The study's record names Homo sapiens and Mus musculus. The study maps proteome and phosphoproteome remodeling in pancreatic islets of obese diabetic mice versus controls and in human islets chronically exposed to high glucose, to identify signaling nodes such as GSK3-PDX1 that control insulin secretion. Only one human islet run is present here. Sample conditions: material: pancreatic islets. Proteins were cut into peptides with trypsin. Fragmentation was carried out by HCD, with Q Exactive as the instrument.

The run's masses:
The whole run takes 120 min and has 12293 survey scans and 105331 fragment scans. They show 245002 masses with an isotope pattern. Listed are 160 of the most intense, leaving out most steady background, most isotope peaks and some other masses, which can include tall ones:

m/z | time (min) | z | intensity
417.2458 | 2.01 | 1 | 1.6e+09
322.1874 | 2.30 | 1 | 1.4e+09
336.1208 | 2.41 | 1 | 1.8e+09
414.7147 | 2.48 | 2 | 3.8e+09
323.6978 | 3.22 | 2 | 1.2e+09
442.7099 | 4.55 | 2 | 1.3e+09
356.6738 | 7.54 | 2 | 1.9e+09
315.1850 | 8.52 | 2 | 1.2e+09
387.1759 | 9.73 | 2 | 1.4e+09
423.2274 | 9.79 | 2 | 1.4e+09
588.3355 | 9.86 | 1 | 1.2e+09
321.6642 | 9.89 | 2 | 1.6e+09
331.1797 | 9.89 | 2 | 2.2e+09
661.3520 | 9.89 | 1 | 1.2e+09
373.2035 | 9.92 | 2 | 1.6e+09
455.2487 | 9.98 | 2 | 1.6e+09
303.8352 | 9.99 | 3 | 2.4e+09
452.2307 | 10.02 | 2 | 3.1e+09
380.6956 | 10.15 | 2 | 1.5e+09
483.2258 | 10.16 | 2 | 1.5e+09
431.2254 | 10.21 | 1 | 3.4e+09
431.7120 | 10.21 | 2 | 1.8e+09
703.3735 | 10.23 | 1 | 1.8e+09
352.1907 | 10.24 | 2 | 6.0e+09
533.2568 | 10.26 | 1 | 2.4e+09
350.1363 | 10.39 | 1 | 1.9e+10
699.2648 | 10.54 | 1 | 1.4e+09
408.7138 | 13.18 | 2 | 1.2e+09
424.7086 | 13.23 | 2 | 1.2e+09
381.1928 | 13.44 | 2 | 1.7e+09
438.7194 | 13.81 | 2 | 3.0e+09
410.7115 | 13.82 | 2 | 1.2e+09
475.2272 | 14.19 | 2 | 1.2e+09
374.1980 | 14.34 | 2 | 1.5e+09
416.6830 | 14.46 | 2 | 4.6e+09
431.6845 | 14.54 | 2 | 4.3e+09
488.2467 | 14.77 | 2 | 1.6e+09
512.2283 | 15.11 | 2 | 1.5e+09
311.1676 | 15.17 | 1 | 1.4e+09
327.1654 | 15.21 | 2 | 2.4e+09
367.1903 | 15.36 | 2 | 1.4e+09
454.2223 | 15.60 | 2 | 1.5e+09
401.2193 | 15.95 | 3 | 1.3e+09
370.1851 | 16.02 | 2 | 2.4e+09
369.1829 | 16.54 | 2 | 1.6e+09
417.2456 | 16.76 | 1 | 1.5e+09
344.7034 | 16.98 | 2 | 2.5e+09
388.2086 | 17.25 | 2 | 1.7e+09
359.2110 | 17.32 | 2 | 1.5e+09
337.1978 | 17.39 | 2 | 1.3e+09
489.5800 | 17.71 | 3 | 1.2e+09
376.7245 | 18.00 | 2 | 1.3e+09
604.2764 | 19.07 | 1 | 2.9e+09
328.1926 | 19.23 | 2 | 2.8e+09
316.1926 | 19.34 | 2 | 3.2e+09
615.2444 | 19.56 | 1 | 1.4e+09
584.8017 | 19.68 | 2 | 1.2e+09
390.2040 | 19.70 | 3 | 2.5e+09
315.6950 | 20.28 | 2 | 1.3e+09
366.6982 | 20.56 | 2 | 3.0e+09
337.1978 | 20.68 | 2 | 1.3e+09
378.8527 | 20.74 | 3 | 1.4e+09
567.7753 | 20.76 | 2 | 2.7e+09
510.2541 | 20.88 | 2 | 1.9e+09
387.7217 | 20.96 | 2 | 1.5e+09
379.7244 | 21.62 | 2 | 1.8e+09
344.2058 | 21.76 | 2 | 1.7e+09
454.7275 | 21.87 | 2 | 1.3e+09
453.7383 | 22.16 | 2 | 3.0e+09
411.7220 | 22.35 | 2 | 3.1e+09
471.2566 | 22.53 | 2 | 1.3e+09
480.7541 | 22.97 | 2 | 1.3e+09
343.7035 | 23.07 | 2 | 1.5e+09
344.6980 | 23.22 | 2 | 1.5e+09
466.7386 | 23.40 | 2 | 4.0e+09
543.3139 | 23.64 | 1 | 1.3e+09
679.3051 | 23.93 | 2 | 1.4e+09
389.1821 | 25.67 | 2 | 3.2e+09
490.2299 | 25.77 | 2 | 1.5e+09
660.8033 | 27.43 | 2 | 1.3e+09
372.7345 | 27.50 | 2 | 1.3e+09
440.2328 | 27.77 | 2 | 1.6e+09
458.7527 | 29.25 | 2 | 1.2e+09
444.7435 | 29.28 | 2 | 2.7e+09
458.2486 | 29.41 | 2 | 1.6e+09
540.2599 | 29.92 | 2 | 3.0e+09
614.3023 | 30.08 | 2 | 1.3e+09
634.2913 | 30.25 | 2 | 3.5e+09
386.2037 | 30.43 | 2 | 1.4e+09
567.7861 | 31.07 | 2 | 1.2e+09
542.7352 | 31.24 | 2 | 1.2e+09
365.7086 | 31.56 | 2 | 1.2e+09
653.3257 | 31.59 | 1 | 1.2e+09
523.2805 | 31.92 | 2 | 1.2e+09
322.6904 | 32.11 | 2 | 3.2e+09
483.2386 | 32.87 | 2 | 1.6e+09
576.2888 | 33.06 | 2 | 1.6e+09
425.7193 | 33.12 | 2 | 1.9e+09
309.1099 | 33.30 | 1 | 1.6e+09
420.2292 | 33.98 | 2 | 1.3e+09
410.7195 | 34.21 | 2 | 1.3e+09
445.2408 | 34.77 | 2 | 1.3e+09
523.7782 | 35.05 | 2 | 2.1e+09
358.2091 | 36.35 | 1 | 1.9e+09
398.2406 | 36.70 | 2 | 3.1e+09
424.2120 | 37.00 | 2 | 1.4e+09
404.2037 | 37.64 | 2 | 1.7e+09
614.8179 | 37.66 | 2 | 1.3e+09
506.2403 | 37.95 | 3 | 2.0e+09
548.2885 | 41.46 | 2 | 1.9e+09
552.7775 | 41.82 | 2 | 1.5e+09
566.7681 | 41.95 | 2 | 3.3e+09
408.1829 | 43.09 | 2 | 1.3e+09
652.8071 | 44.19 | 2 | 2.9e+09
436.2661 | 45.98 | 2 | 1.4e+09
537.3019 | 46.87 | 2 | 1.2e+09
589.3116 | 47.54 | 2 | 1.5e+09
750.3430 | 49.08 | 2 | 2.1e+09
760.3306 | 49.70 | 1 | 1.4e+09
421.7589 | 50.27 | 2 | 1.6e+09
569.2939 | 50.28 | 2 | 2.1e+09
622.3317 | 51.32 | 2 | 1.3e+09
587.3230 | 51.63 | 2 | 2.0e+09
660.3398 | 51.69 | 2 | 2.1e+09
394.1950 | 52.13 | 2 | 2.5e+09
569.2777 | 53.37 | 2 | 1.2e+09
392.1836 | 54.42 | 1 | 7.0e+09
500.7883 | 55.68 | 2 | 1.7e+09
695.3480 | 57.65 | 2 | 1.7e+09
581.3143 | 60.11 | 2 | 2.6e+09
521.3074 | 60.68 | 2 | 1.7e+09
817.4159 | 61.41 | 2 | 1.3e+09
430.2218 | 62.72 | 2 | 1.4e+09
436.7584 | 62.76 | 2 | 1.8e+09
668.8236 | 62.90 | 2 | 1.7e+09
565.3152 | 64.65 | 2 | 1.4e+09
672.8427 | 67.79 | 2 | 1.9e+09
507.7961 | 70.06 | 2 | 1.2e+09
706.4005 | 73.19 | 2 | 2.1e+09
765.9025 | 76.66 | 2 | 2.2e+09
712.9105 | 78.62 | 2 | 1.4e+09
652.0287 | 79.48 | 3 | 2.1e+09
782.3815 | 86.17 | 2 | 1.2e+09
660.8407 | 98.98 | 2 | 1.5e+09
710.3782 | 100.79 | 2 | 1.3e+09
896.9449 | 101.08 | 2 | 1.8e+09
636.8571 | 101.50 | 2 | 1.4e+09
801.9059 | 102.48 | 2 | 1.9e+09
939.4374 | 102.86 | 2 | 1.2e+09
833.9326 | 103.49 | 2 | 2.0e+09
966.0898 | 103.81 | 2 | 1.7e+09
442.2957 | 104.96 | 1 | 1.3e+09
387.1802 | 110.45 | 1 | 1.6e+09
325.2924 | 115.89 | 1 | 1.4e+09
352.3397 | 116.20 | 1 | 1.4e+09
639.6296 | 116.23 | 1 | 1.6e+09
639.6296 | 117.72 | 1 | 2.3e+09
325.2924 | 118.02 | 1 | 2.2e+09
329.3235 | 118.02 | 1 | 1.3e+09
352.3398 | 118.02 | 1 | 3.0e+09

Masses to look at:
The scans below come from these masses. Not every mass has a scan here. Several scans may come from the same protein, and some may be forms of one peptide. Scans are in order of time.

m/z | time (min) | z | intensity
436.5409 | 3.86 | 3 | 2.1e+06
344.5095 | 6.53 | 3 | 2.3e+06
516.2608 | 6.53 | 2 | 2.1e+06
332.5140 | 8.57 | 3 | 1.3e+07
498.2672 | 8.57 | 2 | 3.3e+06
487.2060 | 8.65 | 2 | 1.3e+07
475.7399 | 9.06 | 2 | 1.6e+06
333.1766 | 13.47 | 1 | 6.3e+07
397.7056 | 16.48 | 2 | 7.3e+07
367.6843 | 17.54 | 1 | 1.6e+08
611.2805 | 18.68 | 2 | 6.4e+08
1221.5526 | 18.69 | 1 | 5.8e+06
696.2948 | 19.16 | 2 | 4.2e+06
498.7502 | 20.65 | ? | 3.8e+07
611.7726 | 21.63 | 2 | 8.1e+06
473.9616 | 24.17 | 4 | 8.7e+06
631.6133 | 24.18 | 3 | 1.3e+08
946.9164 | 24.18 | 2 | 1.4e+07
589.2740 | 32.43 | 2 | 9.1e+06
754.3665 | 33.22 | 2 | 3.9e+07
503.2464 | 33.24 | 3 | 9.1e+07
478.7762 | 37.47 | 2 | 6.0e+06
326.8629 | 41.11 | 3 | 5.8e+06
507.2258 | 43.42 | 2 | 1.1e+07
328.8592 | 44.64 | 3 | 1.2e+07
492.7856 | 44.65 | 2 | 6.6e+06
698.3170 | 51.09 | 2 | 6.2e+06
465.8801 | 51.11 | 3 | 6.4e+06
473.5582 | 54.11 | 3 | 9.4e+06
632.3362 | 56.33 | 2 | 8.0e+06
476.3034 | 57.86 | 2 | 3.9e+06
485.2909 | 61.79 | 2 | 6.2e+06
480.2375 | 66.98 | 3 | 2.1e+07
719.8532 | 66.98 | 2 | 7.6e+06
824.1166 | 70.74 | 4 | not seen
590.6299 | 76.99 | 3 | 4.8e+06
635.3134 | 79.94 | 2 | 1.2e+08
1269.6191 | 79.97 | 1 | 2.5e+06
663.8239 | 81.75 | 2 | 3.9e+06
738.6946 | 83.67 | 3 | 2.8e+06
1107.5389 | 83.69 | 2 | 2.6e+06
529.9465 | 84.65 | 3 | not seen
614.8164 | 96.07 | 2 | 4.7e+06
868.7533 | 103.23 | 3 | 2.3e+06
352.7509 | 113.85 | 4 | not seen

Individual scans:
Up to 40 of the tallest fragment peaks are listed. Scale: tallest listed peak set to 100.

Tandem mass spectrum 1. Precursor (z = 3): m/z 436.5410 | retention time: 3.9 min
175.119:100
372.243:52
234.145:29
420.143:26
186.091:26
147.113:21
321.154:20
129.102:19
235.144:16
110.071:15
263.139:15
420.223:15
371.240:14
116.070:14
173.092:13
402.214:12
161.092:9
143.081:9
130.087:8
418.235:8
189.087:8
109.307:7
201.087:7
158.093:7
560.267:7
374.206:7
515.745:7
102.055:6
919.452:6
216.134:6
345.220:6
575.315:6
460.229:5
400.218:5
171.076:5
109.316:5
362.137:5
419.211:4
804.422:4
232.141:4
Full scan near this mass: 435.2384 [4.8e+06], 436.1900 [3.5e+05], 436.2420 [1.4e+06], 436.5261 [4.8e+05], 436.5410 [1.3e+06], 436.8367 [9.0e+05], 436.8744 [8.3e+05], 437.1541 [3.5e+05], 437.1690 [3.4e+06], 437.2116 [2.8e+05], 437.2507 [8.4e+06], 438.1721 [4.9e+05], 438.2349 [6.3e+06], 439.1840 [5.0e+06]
Putative peptide: STAEDTQNEGKK
Reliability: 0.90
Annotation:
y1 147.11
y5 575.32
y7 804.42
y8 919.45
y8^2+ 460.23
y10^2+ 560.27
b2 189.09
y1-H2O 129.10
y1-NH3 130.09
y9-H2O^2+ 515.75
b2-H2O 171.08
a2 161.09
imm. E 102.06

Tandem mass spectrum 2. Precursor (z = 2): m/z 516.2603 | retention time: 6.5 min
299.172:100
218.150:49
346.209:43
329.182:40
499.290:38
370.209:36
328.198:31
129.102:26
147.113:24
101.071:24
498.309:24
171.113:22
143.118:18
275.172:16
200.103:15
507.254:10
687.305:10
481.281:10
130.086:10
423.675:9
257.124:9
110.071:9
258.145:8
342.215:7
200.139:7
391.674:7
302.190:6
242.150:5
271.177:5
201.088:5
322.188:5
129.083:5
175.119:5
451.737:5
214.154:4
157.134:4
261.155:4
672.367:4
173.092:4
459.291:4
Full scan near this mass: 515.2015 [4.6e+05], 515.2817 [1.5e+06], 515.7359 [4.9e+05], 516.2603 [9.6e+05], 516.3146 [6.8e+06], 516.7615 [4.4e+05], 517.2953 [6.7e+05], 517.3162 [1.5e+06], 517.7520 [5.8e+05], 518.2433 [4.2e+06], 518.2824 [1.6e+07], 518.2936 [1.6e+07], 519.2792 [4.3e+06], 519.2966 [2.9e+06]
Putative peptide: ERADGTGPTK
Reliability: 0.90
Annotation:
y1 147.11
y9^2+ 451.74
b7 687.31
y1-H2O 129.10
y1-NH3 130.09
precursor-H2O^2+ 507.25

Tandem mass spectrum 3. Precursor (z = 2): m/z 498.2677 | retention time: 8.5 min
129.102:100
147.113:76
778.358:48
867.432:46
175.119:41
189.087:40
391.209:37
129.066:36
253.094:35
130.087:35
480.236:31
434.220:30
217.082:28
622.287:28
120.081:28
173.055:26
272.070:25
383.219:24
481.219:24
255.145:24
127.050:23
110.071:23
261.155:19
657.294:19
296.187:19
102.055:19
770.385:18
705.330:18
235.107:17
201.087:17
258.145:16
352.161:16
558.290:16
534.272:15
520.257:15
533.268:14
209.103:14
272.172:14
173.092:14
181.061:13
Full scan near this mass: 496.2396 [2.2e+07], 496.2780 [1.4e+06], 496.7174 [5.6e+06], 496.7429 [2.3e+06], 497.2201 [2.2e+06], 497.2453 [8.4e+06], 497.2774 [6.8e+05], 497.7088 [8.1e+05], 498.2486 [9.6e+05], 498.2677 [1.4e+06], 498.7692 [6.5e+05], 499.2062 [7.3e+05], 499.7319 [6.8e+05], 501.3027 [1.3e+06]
Putative peptide: KPLEESHR
Reliability: 0.99
Annotation:
y1 175.12
y5 657.29
y6 770.39
y7 867.43
y7^2+ 434.22
imm. E 102.06
imm. H 110.07

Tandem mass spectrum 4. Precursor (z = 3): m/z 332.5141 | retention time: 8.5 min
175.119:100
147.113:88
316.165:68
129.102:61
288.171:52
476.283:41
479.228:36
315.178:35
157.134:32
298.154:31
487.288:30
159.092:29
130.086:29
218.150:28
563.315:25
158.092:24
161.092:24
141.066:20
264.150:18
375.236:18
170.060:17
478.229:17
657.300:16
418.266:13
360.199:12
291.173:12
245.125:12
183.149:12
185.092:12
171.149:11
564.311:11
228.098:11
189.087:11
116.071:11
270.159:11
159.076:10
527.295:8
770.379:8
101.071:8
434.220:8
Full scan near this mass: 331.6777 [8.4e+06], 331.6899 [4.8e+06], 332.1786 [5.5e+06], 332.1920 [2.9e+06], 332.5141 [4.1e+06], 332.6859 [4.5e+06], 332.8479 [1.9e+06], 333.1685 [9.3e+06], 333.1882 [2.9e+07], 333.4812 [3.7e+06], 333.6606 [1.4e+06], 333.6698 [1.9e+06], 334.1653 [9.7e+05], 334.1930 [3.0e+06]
The same neutral mass as scan 3, at another charge and at about the same time. Recurring here: that scan's y1, y5, y6 and y7^2+.
Putative peptide: KPLEESHR
Reliability: 0.99
Annotation:
y1 175.12
y5 657.30
y6 770.38
y7^2+ 434.22
y1-NH3 158.09

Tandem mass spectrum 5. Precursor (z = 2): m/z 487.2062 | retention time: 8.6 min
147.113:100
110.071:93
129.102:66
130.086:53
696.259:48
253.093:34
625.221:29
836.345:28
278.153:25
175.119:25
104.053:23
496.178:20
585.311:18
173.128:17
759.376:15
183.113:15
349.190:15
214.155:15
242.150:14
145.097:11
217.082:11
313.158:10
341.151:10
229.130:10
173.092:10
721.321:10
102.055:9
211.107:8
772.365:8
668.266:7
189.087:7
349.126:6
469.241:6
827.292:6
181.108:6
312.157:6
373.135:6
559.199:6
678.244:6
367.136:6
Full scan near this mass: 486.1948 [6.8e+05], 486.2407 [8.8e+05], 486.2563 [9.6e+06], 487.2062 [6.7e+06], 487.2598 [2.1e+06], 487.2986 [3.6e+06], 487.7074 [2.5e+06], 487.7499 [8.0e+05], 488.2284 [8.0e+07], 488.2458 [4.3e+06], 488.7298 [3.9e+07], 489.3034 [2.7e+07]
Putative peptide: HDNEEAMK
Reliability: 0.99
Annotation:
y1 147.11
y2 278.15
y3 349.19
y6 721.32
y7 836.35
b2 253.09
b3 367.14
b4 496.18
b5 625.22
b6 696.26
b7 827.29
y1-H2O 129.10
y1-NH3 130.09
b3-H2O 349.13
b6-H2O 678.24
a6 668.27
int(NEE) 373.14
imm. E 102.06
imm. M 104.05
imm. H 110.07

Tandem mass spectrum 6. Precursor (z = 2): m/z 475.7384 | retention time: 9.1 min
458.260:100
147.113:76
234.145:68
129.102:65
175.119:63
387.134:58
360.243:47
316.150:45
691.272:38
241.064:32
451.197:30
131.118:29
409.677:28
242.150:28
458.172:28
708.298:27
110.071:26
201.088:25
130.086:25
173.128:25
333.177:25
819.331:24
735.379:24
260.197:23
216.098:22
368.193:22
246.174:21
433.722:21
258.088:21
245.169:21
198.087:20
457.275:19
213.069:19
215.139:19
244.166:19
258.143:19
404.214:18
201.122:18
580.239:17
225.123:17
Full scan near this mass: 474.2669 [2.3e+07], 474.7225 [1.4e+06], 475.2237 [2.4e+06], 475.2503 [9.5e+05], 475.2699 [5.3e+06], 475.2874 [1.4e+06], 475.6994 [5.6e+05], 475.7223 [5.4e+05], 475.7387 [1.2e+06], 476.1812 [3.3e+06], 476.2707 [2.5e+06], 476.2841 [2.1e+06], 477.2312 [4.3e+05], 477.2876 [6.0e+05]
Putative peptide: QSPPHGEAK
Reliability: 0.90
Annotation:
y1 147.11
y4 404.21
y7 735.38
y7^2+ 368.19
b2 216.10
y1-H2O 129.10
y1-NH3 130.09
y2-NH3 201.12
b2-H2O 198.09
imm. H 110.07

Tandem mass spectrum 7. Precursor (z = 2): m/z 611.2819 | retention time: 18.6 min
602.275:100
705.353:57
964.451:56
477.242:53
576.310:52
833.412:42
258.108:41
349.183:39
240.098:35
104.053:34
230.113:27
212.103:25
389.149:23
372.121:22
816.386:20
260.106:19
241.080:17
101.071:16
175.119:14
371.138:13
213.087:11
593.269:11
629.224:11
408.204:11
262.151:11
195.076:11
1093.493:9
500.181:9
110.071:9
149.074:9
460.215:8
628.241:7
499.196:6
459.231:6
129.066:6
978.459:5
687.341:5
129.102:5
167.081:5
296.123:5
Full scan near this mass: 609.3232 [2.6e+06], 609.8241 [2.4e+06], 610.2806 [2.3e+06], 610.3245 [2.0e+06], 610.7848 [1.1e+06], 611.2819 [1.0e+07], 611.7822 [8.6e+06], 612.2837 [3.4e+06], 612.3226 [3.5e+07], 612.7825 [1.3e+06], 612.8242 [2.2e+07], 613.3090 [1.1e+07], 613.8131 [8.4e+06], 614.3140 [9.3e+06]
Putative peptide: QEMQEVQSSR
Reliability: 0.99
Annotation:
y1 175.12
y2 262.15
y3 349.18
y4 477.24
y5 576.31
y6 705.35
y7 833.41
y8 964.45
y9 1093.49
b2 258.11
b3 389.15
y4-H2O 459.23
y4-NH3 460.22
y6-H2O 687.34
y7-NH3 816.39
y7-H2O^2+ 408.20
b2-H2O 240.10
b2-NH3 241.08
b3-H2O 371.14
b3-NH3 372.12
b4-H2O 499.20
b4-NH3 500.18
b5-H2O 628.24
b5-NH3 629.22
a1 101.07
a2 230.11
precursor-H2O^2+ 602.28
int(MQ) 260.11
imm. M 104.05

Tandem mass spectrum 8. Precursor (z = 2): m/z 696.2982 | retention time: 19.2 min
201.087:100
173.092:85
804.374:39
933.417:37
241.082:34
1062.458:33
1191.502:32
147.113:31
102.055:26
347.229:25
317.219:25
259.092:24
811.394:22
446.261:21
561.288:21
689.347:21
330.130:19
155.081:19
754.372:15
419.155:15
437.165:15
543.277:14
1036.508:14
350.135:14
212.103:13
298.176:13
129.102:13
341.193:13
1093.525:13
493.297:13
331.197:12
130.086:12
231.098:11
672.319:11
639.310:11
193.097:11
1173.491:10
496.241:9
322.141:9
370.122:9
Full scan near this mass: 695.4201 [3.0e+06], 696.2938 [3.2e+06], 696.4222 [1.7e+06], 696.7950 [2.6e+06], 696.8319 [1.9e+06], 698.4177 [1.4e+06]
Putative peptide: AEEEEDQDEGIK
Reliability: 0.99
Annotation:
y1 147.11
y3 317.22
y4 446.26
y5 561.29
y6 689.35
y7 804.37
y8 933.42
y9 1062.46
y10 1191.50
b2 201.09
b3 330.13
y1-H2O 129.10
y1-NH3 130.09
y5-H2O 543.28
y6-NH3 672.32
y10-H2O 1173.49
a2 173.09
int(EE-CO) 231.10
int(EE-H2O) 241.08
int(EE) 259.09
imm. E 102.06

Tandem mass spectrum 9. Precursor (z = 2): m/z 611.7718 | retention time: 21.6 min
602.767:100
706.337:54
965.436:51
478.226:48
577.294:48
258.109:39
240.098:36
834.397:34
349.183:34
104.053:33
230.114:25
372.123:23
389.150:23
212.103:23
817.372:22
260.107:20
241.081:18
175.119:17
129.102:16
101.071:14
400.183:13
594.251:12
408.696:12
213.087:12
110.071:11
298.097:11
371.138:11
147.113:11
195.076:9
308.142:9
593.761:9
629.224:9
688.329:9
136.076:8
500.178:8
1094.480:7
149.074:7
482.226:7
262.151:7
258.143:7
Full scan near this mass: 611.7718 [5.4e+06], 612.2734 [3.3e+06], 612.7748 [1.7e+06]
Compared with scan 7, this peptide measures about 0.98 Da heavier. Shared peaks include that scan's b2, b3, y1, y2 and y3. Moved by the same mass: that scan's y4 to 478.23, y5 to 577.29, y6 to 706.34, y7 to 834.40, y8 to 965.44.
Putative peptide: QEMQEVQ[Deamidated]SSR
Reliability: 0.99
Annotation:
y1 175.12
y2 262.15
y3 349.18
y4 478.23
y5 577.29
y6 706.34
y7 834.40
y8 965.44
y9 1094.48
b2 258.11
b3 389.15
y6-H2O 688.33
y7-NH3 817.37
y7-H2O^2+ 408.70
b2-H2O 240.10
b2-NH3 241.08
b3-H2O 371.14
b3-NH3 372.12
b4-NH3 500.18
b5-NH3 629.22
a1 101.07
a2 230.11
precursor-H2O^2+ 602.77
int(MQ) 260.11
imm. M 104.05

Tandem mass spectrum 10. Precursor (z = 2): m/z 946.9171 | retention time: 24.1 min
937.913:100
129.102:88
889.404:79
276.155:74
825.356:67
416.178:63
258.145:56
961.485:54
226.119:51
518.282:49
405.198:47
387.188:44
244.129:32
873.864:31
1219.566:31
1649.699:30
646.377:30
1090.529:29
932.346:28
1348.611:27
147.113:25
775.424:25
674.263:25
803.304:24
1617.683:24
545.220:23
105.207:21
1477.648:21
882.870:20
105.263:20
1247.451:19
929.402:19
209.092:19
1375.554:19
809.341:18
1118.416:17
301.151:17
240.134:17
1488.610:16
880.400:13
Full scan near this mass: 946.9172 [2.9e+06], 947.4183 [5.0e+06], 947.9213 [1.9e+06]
Putative peptide: DKGDEEEEGEEKLEEK
Reliability: 0.99
Annotation:
y1 147.11
y2 276.16
y3 405.20
y4 518.28
y5 646.38
y6 775.42
y8 961.49
y9 1090.53
y10 1219.57
y11 1348.61
y12 1477.65
y14 1649.70
y14^2+ 825.36
y15^2+ 889.40
b2 244.13
b3 301.15
b4 416.18
b5 545.22
b6 674.26
b7 803.30
b8 932.35
b10 1118.42
b11 1247.45
b12 1375.55
b14 1617.68
b14^2+ 809.34
b15^2+ 873.86
y1-H2O 129.10
y2-H2O 258.15
y3-H2O 387.19
y15-H2O^2+ 880.40
b2-H2O 226.12
precursor-H2O^2+ 937.91

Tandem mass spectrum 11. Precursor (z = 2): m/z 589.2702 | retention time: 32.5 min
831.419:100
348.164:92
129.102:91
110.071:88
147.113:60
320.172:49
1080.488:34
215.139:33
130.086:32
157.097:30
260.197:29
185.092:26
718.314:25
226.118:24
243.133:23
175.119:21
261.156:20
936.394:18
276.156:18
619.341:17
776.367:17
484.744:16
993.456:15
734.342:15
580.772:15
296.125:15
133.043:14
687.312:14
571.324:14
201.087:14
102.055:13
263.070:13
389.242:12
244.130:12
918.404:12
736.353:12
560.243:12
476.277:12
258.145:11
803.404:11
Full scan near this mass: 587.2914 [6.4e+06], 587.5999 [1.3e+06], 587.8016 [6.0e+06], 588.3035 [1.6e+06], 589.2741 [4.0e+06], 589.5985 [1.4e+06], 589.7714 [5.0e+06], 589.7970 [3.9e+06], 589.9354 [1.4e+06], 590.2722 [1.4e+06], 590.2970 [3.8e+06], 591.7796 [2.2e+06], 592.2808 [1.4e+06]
Putative peptide: PSEQEMSEIK
Reliability: 0.90
Annotation:
y1 147.11
y2 260.20
y3 389.24
y4 476.28
y6 736.35
y8 993.46
y9 1080.49
b2 185.09
y1-H2O 129.10
y1-NH3 130.09
b3-H2O 296.13
a2 157.10
imm. E 102.06

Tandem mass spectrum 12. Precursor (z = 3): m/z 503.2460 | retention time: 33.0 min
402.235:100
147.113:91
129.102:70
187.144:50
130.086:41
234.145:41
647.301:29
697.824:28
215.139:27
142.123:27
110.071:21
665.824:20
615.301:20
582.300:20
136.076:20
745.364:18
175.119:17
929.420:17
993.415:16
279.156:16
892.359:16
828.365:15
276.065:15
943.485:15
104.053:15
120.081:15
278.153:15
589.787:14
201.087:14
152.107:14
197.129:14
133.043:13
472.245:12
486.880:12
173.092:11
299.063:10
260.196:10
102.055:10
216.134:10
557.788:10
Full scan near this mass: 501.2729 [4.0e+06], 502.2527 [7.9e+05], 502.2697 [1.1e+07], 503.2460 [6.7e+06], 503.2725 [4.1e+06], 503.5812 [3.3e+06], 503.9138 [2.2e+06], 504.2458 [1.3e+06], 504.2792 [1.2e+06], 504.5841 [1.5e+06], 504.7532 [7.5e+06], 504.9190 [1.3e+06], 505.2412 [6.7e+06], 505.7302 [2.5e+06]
Putative peptide: LTDC[Carbamidomethyl]VVM[Oxidation]RDPASK
Reliability: 0.99
Annotation:
y1 147.11
y2 234.15
y4 402.24
y10^2+ 589.79
y11^2+ 647.30
y12^2+ 697.82
b2 215.14
y1-H2O 129.10
y1-NH3 130.09
y2-H2O 216.13
y10-CH4SO^2+ 557.79
y11-CH4SO^2+ 615.30
y12-CH4SO^2+ 665.82
b2-H2O 197.13
a2 187.14
int(DC[Carbamidomethyl]) 276.07
imm. M 104.05
imm. C(cam) 133.04

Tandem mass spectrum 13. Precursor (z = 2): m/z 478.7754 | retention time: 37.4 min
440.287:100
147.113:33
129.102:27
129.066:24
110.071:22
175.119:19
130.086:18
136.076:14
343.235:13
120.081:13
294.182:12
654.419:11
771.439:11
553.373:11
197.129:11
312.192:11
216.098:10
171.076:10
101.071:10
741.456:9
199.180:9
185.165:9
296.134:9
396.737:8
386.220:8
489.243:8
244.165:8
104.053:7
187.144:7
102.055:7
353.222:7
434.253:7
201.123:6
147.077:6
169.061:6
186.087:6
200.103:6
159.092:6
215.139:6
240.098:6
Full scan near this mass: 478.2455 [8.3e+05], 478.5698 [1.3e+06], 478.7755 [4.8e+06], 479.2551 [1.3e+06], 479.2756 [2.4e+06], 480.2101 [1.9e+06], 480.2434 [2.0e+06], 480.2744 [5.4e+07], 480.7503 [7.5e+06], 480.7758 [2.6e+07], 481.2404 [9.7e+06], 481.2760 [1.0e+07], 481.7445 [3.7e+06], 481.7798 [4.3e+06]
Putative peptide: AGSSTLPPVK
Reliability: 0.99
Annotation:
y1 147.11
y3 343.24
y4 440.29
y5 553.37
y6 654.42
y7 741.46
b2 129.07
b3 216.10
y1-H2O 129.10
y1-NH3 130.09
y9-H2O^2+ 434.25
a2 101.07
int(TL-CO) 187.14
int(PV) 197.13
int(TL) 215.14
int(PPV) 294.18
int(TLP) 312.19

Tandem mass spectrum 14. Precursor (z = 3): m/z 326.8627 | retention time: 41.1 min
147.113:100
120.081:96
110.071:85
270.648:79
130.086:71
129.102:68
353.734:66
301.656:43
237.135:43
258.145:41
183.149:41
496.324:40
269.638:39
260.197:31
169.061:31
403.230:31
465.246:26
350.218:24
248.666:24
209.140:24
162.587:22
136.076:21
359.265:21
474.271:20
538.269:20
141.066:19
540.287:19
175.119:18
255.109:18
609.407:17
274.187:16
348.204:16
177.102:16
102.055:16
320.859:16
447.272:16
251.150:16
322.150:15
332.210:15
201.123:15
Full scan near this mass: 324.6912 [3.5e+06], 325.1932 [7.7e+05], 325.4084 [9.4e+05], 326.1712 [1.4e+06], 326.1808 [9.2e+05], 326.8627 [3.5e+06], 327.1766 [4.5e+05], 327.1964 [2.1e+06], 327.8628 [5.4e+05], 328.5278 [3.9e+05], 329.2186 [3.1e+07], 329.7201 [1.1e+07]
Putative peptide: QGSPIHVLK
Reliability: 0.99
Annotation:
y1 147.11
y2 260.20
y3 359.27
y4 496.32
y4^2+ 248.67
y5 609.41
y6^2+ 353.73
y1-H2O 129.10
y1-NH3 130.09
b2-NH3 169.06
b3-H2O 255.11
b5-H2O 465.25
b6-H2O^2+ 301.66
precursor-H2O^3+ 320.86
int(HV-CO) 209.14
int(HV) 237.14
int(IH) 251.15
int(PIH) 348.20
int(IHV) 350.22
int(PIHV) 447.27
imm. H 110.07

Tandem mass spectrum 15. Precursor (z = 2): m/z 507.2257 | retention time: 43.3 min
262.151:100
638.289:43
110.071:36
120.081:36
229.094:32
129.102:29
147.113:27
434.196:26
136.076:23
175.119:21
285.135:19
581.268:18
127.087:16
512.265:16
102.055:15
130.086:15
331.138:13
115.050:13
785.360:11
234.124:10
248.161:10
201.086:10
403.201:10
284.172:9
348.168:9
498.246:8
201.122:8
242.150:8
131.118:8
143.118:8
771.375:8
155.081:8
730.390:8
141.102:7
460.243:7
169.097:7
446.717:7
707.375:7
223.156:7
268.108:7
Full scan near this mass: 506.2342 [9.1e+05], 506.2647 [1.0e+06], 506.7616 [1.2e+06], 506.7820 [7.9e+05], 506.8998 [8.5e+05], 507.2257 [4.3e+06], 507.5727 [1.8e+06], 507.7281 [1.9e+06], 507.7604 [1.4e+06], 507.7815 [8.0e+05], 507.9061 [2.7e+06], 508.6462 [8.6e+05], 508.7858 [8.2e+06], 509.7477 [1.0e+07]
Putative peptide: GGNFGFGDSR
Reliability: 0.99
Annotation:
y1 175.12
y2 262.15
y4 434.20
y5 581.27
y6 638.29
y7 785.36
b2 115.05
b3 229.09
imm. F 120.08

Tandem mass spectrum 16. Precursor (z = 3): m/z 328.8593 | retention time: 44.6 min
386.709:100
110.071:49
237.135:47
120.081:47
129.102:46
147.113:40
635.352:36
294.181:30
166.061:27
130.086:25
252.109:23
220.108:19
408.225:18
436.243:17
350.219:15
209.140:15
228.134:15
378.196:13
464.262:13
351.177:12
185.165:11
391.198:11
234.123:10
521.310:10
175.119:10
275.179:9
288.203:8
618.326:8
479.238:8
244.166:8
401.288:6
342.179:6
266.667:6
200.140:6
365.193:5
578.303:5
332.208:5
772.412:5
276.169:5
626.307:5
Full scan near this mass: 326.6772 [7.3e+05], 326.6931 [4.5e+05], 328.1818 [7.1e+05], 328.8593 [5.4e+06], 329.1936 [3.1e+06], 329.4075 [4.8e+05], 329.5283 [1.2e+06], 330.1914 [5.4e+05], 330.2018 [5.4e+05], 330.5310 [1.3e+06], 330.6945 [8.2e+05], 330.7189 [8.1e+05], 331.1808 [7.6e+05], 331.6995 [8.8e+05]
Putative peptide: LVHNLNFK
Reliability: 0.99
Annotation:
y1 147.11
y2 294.18
y3 408.23
y4 521.31
y5 635.35
y6 772.41
y6^2+ 386.71
y7^2+ 436.24
b3 350.22
b4 464.26
y1-H2O 129.10
y1-NH3 130.09
y2-H2O 276.17
y3-NH3 391.20
y5-NH3 618.33
y6-NH3^2+ 378.20
b3-H2O 332.21
a2 185.17
int(NL-CO) 200.14
int(VH-CO) 209.14
int(NL) 228.13
int(VH) 237.14
int(HN) 252.11
int(NLN) 342.18
int(VHN) 351.18
int(HNL) 365.19
int(HNLN) 479.24
imm. H 110.07
imm. F 120.08

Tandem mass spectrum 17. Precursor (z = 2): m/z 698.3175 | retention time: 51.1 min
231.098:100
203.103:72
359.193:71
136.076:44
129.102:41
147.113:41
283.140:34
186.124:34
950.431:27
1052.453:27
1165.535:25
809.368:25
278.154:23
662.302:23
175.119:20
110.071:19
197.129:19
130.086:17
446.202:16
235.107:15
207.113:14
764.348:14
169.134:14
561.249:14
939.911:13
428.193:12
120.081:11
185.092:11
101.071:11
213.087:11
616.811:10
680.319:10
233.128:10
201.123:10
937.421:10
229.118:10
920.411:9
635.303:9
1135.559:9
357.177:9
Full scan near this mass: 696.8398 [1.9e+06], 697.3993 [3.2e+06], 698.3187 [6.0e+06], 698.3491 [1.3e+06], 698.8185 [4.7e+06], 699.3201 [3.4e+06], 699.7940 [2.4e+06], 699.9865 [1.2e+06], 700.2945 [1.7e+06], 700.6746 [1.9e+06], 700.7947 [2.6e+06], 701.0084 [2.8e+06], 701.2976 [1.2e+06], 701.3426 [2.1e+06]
Putative peptide: YD[Dehydrated]GKWEVEEMK
Reliability: 0.85
Annotation:
y1 147.11
y2 278.15
y5 635.30
y6 764.35
y7 950.43
y9 1135.56
b4 446.20
y1-H2O 129.10
y1-NH3 130.09
b4-H2O 428.19
int(D[Dehydrated]GK) 283.14
imm. Y 136.08

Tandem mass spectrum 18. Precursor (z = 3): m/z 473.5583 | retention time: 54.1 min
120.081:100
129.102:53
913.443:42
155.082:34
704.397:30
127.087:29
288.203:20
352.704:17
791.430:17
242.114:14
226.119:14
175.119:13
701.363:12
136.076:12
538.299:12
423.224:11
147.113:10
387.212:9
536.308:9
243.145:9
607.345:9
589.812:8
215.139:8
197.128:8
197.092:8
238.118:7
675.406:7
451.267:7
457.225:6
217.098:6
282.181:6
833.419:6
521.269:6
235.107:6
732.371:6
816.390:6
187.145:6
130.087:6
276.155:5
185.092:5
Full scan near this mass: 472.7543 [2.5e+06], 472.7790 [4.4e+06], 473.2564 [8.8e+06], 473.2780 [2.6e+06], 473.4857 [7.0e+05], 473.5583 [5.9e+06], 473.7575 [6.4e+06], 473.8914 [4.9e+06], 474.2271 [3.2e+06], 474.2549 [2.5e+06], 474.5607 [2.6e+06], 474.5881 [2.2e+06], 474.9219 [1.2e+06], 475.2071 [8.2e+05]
Putative peptide: FDDKPDYSYLR
Reliability: 0.99
Annotation:
y1 175.12
y2 288.20
y3 451.27
y4 538.30
y5 701.36
y6 816.39
y7 913.44
y7^2+ 457.23
y8^2+ 521.27
a2 235.11
imm. F 120.08
imm. Y 136.08

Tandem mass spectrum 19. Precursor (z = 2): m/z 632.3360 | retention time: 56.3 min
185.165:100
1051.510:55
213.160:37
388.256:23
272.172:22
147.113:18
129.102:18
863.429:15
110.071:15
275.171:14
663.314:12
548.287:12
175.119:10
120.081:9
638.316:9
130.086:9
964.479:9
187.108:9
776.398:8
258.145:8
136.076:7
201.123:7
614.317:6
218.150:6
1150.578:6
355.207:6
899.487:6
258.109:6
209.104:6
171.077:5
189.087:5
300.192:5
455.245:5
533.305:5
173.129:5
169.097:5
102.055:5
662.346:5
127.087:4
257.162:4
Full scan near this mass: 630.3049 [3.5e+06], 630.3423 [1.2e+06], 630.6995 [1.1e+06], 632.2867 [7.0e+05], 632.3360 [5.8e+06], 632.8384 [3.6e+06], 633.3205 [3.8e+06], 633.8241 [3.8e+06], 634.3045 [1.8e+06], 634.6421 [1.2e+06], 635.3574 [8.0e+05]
Putative peptide: IVSTSLDC[Carbamidomethyl]LQK
Reliability: 0.99
Annotation:
y1 147.11
y2 275.17
y3 388.26
y4 548.29
y5 663.31
y6 776.40
y7 863.43
y8 964.48
y9 1051.51
y10 1150.58
b2 213.16
b3 300.19
y1-H2O 129.10
y1-NH3 130.09
y2-H2O 257.16
y2-NH3 258.15
a2 185.17
int(VS-H2O) 169.10
int(ST-H2O) 171.08
int(SL-CO) 173.13
int(VS) 187.11
int(ST) 189.09
int(SL) 201.12

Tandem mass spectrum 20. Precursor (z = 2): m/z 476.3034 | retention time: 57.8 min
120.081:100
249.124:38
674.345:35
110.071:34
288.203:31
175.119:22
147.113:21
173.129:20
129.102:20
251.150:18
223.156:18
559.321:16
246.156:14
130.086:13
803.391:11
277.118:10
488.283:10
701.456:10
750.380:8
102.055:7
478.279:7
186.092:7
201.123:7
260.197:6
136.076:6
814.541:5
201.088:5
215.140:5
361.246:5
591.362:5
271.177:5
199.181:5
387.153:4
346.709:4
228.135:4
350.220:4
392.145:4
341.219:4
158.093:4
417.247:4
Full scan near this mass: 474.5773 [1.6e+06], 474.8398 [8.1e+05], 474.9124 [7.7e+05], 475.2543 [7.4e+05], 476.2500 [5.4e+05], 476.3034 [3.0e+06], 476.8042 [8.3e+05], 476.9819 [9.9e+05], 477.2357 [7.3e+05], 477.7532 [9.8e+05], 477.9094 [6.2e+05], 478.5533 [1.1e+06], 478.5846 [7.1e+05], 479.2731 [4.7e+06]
Putative peptide: HLVQITIK
Reliability: 0.99
Annotation:
y1 147.11
y2 260.20
y3 361.25
y6 701.46
y7 814.54
b2 251.15
b3 350.22
b4 478.28
b5 591.36
b6^2+ 346.71
y1-H2O 129.10
y1-NH3 130.09
a2 223.16
int(LVQ) 341.22
imm. H 110.07

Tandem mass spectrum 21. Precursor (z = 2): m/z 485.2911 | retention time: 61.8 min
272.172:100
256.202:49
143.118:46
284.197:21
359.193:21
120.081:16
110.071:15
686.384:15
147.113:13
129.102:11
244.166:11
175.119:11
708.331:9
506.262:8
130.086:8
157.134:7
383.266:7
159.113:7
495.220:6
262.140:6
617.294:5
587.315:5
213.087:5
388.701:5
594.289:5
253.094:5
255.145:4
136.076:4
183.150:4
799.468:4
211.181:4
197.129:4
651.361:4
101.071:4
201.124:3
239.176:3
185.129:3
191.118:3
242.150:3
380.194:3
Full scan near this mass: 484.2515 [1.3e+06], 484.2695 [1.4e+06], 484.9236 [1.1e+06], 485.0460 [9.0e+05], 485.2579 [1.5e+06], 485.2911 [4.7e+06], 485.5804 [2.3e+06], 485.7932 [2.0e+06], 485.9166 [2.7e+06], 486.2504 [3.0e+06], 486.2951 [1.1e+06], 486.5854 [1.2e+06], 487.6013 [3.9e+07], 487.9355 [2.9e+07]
Putative peptide: AVLAQKPDK
Reliability: 0.98
Annotation:
y1 147.11
y2 262.14
y3 359.19
y6 686.38
y7 799.47
b3 284.20
y1-H2O 129.10
y1-NH3 130.09
a2 143.12
a3 256.20
imm. Q 101.07
Another precursor seems to contribute: LEHDVNIQFPDK, 3+, precursor 485.58. Ions: b3 380.19, b4 495.22, y4 506.26, b5 594.29, b6 708.33

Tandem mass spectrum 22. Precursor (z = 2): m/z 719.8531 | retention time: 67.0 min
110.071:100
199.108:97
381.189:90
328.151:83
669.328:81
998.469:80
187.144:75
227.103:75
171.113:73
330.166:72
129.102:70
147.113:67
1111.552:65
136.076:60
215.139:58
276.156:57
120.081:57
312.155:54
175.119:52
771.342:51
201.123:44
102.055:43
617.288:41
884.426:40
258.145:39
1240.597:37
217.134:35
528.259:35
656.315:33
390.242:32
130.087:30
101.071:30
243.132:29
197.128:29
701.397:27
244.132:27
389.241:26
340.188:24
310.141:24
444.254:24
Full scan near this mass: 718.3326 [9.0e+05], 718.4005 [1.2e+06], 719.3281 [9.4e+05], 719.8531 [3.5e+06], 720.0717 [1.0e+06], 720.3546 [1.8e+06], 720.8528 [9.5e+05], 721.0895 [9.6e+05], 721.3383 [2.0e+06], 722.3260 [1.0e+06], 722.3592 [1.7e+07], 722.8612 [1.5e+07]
Putative peptide: TPELNLDQFHD[Dehydrated]K
Reliability: 0.90
Annotation:
y1 147.11
y2 244.13
y3 381.19
y4 528.26
y5 656.32
y6 771.34
y7 884.43
y8 998.47
y9 1111.55
y10 1240.60
y11^2+ 669.33
b2 199.11
b3 328.15
y1-H2O 129.10
y1-NH3 130.09
y2-NH3 227.10
b3-H2O 310.14
a2 171.11
int(EL-CO) 215.14
int(EL) 243.13
int(PEL) 340.19
imm. Q 101.07
imm. E 102.06
imm. H 110.07
imm. F 120.08

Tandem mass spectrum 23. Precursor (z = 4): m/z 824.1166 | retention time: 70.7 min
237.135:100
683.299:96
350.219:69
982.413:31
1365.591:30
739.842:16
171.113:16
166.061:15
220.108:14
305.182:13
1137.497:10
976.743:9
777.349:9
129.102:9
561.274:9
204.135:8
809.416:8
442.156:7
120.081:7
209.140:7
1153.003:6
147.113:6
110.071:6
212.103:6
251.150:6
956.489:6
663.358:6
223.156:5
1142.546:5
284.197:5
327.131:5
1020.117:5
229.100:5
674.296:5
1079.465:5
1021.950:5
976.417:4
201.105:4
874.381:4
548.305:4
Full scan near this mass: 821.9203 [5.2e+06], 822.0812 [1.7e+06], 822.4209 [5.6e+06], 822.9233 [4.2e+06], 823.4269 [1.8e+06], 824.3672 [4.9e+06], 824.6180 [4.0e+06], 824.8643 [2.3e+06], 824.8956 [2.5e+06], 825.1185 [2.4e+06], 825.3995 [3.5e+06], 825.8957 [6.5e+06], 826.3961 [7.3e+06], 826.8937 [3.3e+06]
Putative peptide: unassigned

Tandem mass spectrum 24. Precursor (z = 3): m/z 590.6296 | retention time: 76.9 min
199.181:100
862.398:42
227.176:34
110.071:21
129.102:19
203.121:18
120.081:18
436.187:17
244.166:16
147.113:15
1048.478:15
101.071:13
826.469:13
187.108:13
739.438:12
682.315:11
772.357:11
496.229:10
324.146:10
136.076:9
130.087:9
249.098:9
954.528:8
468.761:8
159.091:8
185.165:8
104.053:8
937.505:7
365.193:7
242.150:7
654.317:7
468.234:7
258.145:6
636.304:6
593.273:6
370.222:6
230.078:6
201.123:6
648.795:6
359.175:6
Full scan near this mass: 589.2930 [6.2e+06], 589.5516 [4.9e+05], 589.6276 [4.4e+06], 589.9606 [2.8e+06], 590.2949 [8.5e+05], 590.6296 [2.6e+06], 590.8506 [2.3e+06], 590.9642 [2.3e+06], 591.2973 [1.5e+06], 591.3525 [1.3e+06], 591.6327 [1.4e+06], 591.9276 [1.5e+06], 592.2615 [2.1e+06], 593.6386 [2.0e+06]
Putative peptide: LIMVQHWPETVC[Carbamidomethyl]EK
Reliability: 0.99
Annotation:
y1 147.11
y3 436.19
y5 636.30
y7 862.40
y8 1048.48
y9^2+ 593.27
y12^2+ 772.36
b2 227.18
y1-H2O 129.10
y1-NH3 130.09
y2-H2O 258.15
y10-NH3^2+ 648.80
a2 199.18
int(TV) 201.12
int(HW) 324.15
int(MVQ) 359.18
int(VQH) 365.19
imm. Q 101.07
imm. M 104.05
imm. H 110.07
imm. W 159.09

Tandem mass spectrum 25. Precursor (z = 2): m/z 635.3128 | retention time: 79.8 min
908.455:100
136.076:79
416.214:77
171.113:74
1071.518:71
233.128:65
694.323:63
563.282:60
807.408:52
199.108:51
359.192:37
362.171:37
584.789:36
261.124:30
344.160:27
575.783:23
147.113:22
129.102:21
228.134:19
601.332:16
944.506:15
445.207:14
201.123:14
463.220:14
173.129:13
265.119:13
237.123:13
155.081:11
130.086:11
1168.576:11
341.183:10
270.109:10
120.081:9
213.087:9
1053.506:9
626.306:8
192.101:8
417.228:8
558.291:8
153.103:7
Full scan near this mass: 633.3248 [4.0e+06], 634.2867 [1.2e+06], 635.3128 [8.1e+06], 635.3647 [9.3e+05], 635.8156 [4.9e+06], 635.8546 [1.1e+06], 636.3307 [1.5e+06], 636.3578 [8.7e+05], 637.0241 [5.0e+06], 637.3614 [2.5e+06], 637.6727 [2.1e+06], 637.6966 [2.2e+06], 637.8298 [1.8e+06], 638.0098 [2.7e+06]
Putative peptide: TPYTIMFGPDK
Reliability: 0.99
Annotation:
y1 147.11
y3 359.19
y4 416.21
y5 563.28
y6 694.32
y7 807.41
y8 908.46
y9 1071.52
y10 1168.58
y10^2+ 584.79
b2 199.11
b3 362.17
b4 463.22
y1-H2O 129.10
y1-NH3 130.09
y3-H2O 341.18
y9-H2O 1053.51
y10-H2O^2+ 575.78
b3-H2O 344.16
b4-H2O 445.21
b5-H2O 558.29
a2 171.11
precursor-H2O^2+ 626.31
int(GP) 155.08
int(PD) 213.09
int(PY-CO) 233.13
int(YT-CO) 237.12
int(PY) 261.12
int(YT) 265.12
int(GPD) 270.11
imm. F 120.08
imm. Y 136.08

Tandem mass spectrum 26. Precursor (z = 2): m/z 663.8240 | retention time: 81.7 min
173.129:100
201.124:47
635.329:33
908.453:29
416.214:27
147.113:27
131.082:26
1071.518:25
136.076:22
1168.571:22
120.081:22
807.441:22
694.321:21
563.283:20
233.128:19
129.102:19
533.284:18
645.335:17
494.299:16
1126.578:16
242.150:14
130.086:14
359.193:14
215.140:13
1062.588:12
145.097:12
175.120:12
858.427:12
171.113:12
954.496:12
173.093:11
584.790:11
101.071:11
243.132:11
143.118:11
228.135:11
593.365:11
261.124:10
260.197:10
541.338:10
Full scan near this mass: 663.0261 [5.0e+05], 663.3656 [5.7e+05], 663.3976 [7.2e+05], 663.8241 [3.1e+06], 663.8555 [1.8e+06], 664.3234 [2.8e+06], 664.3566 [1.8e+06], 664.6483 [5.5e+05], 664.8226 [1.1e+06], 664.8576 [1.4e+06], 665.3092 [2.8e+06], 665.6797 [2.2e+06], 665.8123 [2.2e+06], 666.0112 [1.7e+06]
Compared with scan 25, the neutral mass is about 57.02 Da heavier. The peaks in common include that scan's y3, y4, y5, y6, y8, y9, y10 and y10^2+.
Putative peptide: [Carbamidomethyl]-TPYTIMFGPDK
Reliability: 0.90
Annotation:
y1 147.11
y3 359.19
y4 416.21
y5 563.28
y6 694.32
y8 908.45
y9 1071.52
y10 1168.57
y10^2+ 584.79
y1-H2O 129.10
y1-NH3 130.09
a1 131.08
a2 228.14
imm. F 120.08
imm. Y 136.08

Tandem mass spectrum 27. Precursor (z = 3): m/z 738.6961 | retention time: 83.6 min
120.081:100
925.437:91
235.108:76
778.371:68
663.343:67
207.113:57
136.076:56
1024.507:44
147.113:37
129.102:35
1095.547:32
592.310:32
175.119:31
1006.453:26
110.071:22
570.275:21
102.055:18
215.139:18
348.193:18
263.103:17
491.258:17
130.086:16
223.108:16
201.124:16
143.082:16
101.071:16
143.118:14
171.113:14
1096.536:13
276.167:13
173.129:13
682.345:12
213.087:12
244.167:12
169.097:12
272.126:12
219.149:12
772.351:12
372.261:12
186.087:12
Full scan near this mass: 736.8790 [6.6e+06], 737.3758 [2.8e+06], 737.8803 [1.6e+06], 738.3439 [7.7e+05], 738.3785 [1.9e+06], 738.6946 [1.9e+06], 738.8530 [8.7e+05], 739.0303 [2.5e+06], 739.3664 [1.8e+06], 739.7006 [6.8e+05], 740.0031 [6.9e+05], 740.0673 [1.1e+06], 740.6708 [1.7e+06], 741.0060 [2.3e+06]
Putative peptide: AYLTEENGQIAVFDATNTTR
Reliability: 0.99
Annotation:
y1 175.12
y2 276.17
y4 491.26
y5 592.31
y6 663.34
y7 778.37
y8 925.44
y9 1024.51
y10 1095.55
b2 235.11
b3 348.19
b9 1006.45
a2 207.11
int(AV-CO) 143.12
int(AV) 171.11
int(GQ) 186.09
int(LT) 215.14
int(FD) 263.10
imm. Q 101.07
imm. E 102.06
imm. F 120.08
imm. Y 136.08

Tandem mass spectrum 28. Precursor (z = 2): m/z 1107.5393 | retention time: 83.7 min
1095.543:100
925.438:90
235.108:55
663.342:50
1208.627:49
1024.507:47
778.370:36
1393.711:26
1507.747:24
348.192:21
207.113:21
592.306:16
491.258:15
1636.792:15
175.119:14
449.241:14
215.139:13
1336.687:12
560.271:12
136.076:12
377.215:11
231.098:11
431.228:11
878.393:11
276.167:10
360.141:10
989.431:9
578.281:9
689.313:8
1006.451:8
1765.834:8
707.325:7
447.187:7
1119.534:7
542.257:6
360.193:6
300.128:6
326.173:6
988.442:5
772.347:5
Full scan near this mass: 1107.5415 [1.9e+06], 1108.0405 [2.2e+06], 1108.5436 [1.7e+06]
Same neutral mass as scan 27, in a different charge state and at about the same time. Recurring here: scan 27's y2, y4, y5, y6, y7, y8, y9 and y10.
Putative peptide: AYLTEENGQIAVFDATNTTR
Reliability: 0.99
Annotation:
y1 175.12
y2 276.17
y3 377.22
y4 491.26
y5 592.31
y6 663.34
y7 778.37
y8 925.44
y9 1024.51
y10 1095.54
y11 1208.63
y12 1336.69
y13 1393.71
y14 1507.75
y15 1636.79
y16 1765.83
b2 235.11
b3 348.19
b4 449.24
b5 578.28
b6 707.33
b8 878.39
b9 1006.45
b10 1119.53
b4-H2O 431.23
b5-H2O 560.27
b6-H2O 689.31
b9-H2O 988.44
b9-NH3 989.43
a2 207.11
int(LT) 215.14
int(TE) 231.10
int(NGQ) 300.13
int(TEE) 360.14
imm. Y 136.08

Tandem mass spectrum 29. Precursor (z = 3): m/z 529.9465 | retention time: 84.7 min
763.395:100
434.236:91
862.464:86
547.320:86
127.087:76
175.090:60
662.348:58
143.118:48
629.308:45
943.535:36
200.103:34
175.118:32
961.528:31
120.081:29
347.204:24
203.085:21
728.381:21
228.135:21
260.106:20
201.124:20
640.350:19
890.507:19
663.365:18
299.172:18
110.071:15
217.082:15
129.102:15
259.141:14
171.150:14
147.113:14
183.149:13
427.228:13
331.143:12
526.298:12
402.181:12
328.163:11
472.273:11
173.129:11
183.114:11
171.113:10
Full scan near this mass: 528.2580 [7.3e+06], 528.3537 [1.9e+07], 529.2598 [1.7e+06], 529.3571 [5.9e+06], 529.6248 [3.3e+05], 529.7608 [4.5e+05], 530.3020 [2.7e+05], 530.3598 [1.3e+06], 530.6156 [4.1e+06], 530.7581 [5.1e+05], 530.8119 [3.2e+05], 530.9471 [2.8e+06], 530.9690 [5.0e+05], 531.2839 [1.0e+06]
Putative peptide: unknown

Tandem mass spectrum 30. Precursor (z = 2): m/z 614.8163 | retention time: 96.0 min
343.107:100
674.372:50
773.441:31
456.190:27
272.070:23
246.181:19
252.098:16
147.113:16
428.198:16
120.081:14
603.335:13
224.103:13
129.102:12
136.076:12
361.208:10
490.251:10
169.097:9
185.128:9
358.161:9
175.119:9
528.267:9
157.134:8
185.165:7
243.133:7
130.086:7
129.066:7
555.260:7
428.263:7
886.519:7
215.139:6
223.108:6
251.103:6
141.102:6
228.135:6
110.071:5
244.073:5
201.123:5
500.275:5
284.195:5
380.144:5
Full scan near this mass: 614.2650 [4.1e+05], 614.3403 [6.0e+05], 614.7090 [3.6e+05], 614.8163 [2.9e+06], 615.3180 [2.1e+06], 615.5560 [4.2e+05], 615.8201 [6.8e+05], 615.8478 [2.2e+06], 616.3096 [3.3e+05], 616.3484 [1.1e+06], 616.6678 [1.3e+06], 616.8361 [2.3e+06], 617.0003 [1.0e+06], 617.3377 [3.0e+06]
Putative peptide: [Gln->pyro-Glu]-QC[Carbamidomethyl]ALVALEDVK
Reliability: 0.99
Annotation:
y1 147.11
y2 246.18
y3 361.21
y4 490.25
y5 603.34
y6 674.37
y7 773.44
y8 886.52
b2 272.07
b3 343.11
b4 456.19
b5 555.26
y1-H2O 129.10
y1-NH3 130.09
a2 244.07
a4 428.20
int(AL-CO) 157.13
int(AL) 185.13
int(LE-CO) 215.14
int(LE) 243.13
int(ALV) 284.20
int(LED) 358.16

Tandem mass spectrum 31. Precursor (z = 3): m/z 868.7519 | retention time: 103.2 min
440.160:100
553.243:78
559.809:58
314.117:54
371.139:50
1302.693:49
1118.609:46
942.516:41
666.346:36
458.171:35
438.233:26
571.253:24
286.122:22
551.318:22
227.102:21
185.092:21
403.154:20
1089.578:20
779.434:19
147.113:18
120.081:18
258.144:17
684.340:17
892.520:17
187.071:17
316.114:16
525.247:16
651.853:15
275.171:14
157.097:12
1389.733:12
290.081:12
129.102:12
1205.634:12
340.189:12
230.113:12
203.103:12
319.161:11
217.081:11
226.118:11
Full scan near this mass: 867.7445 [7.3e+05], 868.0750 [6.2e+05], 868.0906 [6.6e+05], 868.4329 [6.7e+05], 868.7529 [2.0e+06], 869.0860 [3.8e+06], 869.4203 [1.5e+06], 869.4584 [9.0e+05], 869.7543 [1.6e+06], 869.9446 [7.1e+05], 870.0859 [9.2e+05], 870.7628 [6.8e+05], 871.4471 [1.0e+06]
Putative peptide: C[Pyro-carbamidomethyl]AVGSILSEGEESPSPELIDLYQK
Reliability: 0.70
Annotation:
y1 147.11
y2 275.17
y3 438.23
y4 551.32
y5 666.35
y6 779.43
y7 892.52
y9 1118.61
y9^2+ 559.81
y10 1205.63
y11 1302.69
y11^2+ 651.85
y12 1389.73
b3 314.12
b4 371.14
b5 458.17
b6 571.25
b7 684.34
y1-H2O 129.10
y2-NH3 258.14
b5-H2O 440.16
b6-H2O 553.24
a3 286.12
int(VG) 157.10
int(SP) 185.09
int(EG) 187.07
int(SE) 217.08
int(PE) 227.10
int(EGE) 316.11
int(PEL) 340.19

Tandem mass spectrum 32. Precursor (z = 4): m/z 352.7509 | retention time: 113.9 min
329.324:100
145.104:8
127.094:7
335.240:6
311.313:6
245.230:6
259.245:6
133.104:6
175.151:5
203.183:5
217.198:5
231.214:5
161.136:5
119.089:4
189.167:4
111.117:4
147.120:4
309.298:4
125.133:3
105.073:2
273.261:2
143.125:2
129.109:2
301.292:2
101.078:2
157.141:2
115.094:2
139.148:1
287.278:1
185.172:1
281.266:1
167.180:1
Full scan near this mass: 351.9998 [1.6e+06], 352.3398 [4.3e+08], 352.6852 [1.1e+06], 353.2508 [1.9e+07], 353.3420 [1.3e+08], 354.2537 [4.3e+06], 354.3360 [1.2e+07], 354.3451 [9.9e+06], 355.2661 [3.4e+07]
Putative peptide: unassigned

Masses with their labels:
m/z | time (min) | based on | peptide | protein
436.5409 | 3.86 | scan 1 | STAEDTQNEGKK | MTIF3
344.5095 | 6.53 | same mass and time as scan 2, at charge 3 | ERADGTGPTK | WFS1
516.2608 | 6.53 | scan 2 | ERADGTGPTK | WFS1
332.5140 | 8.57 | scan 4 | KPLEESHR | RUFY3 (or a close relative)
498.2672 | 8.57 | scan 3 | KPLEESHR | RUFY3 (or a close relative)
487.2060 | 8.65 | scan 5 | HDNEEAMK | PFKFB2
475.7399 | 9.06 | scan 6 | QSPPHGEAK | ARFGEF1
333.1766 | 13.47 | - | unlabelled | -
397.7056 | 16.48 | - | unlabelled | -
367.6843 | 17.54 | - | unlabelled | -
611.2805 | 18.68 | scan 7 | QEMQEVQSSR | HNRNPA2B1
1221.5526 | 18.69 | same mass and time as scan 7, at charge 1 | QEMQEVQSSR | HNRNPA2B1
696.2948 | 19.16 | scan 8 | AEEEEDQDEGIK | NECTIN4
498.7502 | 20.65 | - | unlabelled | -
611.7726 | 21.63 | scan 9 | QEMQEVQ[Deamidated]SSR | HNRNPA2B1
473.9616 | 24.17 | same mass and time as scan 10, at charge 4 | DKGDEEEEGEEKLEEK | CANX
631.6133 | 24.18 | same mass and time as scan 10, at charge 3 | DKGDEEEEGEEKLEEK | CANX
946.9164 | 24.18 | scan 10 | DKGDEEEEGEEKLEEK | CANX
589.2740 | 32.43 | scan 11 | PSEQEMSEIK | ARFGEF1
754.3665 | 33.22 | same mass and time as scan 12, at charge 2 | LTDC[Carbamidomethyl]VVM[Oxidation]RDPASK | HNRNPA2B1
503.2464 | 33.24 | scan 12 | LTDC[Carbamidomethyl]VVM[Oxidation]RDPASK | HNRNPA2B1
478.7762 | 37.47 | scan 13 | AGSSTLPPVK | ARFGEF1
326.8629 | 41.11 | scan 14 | QGSPIHVLK | AAMP
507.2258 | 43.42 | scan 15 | GGNFGFGDSR | HNRNPA2B1
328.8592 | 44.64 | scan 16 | LVHNLNFK | SGSH
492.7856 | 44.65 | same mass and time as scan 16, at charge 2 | LVHNLNFK | SGSH
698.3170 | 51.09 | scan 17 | YD[Dehydrated]GKWEVEEMK | CANX
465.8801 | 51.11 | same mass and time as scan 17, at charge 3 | YD[Dehydrated]GKWEVEEMK | CANX
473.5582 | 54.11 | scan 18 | FDDKPDYSYLR | CSNK1D (or a close relative)
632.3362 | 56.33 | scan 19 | IVSTSLDC[Carbamidomethyl]LQK | ARFGEF1
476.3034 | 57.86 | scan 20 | HLVQITIK | MTIF3
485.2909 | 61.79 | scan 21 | AVLAQKPDK | Pclo
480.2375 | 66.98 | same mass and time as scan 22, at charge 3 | TPELNLDQFHD[Dehydrated]K | CANX
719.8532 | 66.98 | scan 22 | TPELNLDQFHD[Dehydrated]K | CANX
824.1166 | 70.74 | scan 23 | unlabelled | -
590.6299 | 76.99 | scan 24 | LIMVQHWPETVC[Carbamidomethyl]EK | RNASET2
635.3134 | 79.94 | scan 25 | TPYTIMFGPDK | CANX
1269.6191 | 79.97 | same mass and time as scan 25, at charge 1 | TPYTIMFGPDK | CANX
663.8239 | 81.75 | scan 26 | [Carbamidomethyl]-TPYTIMFGPDK | CANX
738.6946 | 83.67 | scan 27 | AYLTEENGQIAVFDATNTTR | PFKFB2
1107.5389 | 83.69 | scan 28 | AYLTEENGQIAVFDATNTTR | PFKFB2
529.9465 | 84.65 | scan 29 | unlabelled | -
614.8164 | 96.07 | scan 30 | [Gln->pyro-Glu]-QC[Carbamidomethyl]ALVALEDVK | PFKFB2
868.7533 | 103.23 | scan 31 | C[Pyro-carbamidomethyl]AVGSILSEGEESPSPELIDLYQK (uncertain) | TEX264, if the peptide is right
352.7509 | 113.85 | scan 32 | unlabelled | -

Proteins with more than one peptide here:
- Scans 1 and 20: 2 peptides of Translation initiation factor IF-3, mitochondrial (MTIF3, Q9H2K0). These scans cover residues 56-67 and 187-194 of its 278 residues.
- Scans 5, 27, 28 and 30: 3 peptides of 6-phosphofructo-2-kinase/fructose-2,6-bisphosphatase 2 (PFKFB2, O60825). These scans cover residues 93-100 and 104-134 of its 505 residues.
- Scans 6, 11, 13 and 19: 4 peptides of Brefeldin A-inhibited guanine nucleotide-exchange protein 1 (ARFGEF1, Q9Y6D6). These scans cover residues 51-69, 95-105 and 645-654 of its 1849 residues.
- Scans 7, 9, 12 and 15: 3 peptides of Heterogeneous nuclear ribonucleoproteins A2/B1 (HNRNPA2B1, P22626). These scans cover residues 47-59, 191-200 and 204-213 of its 353 residues.
- Scans 10, 17, 22, 25 and 26: 4 peptides of Calnexin (CANX, P27824). These scans cover residues 100-110, 171-193 and 536-551 of its 592 residues.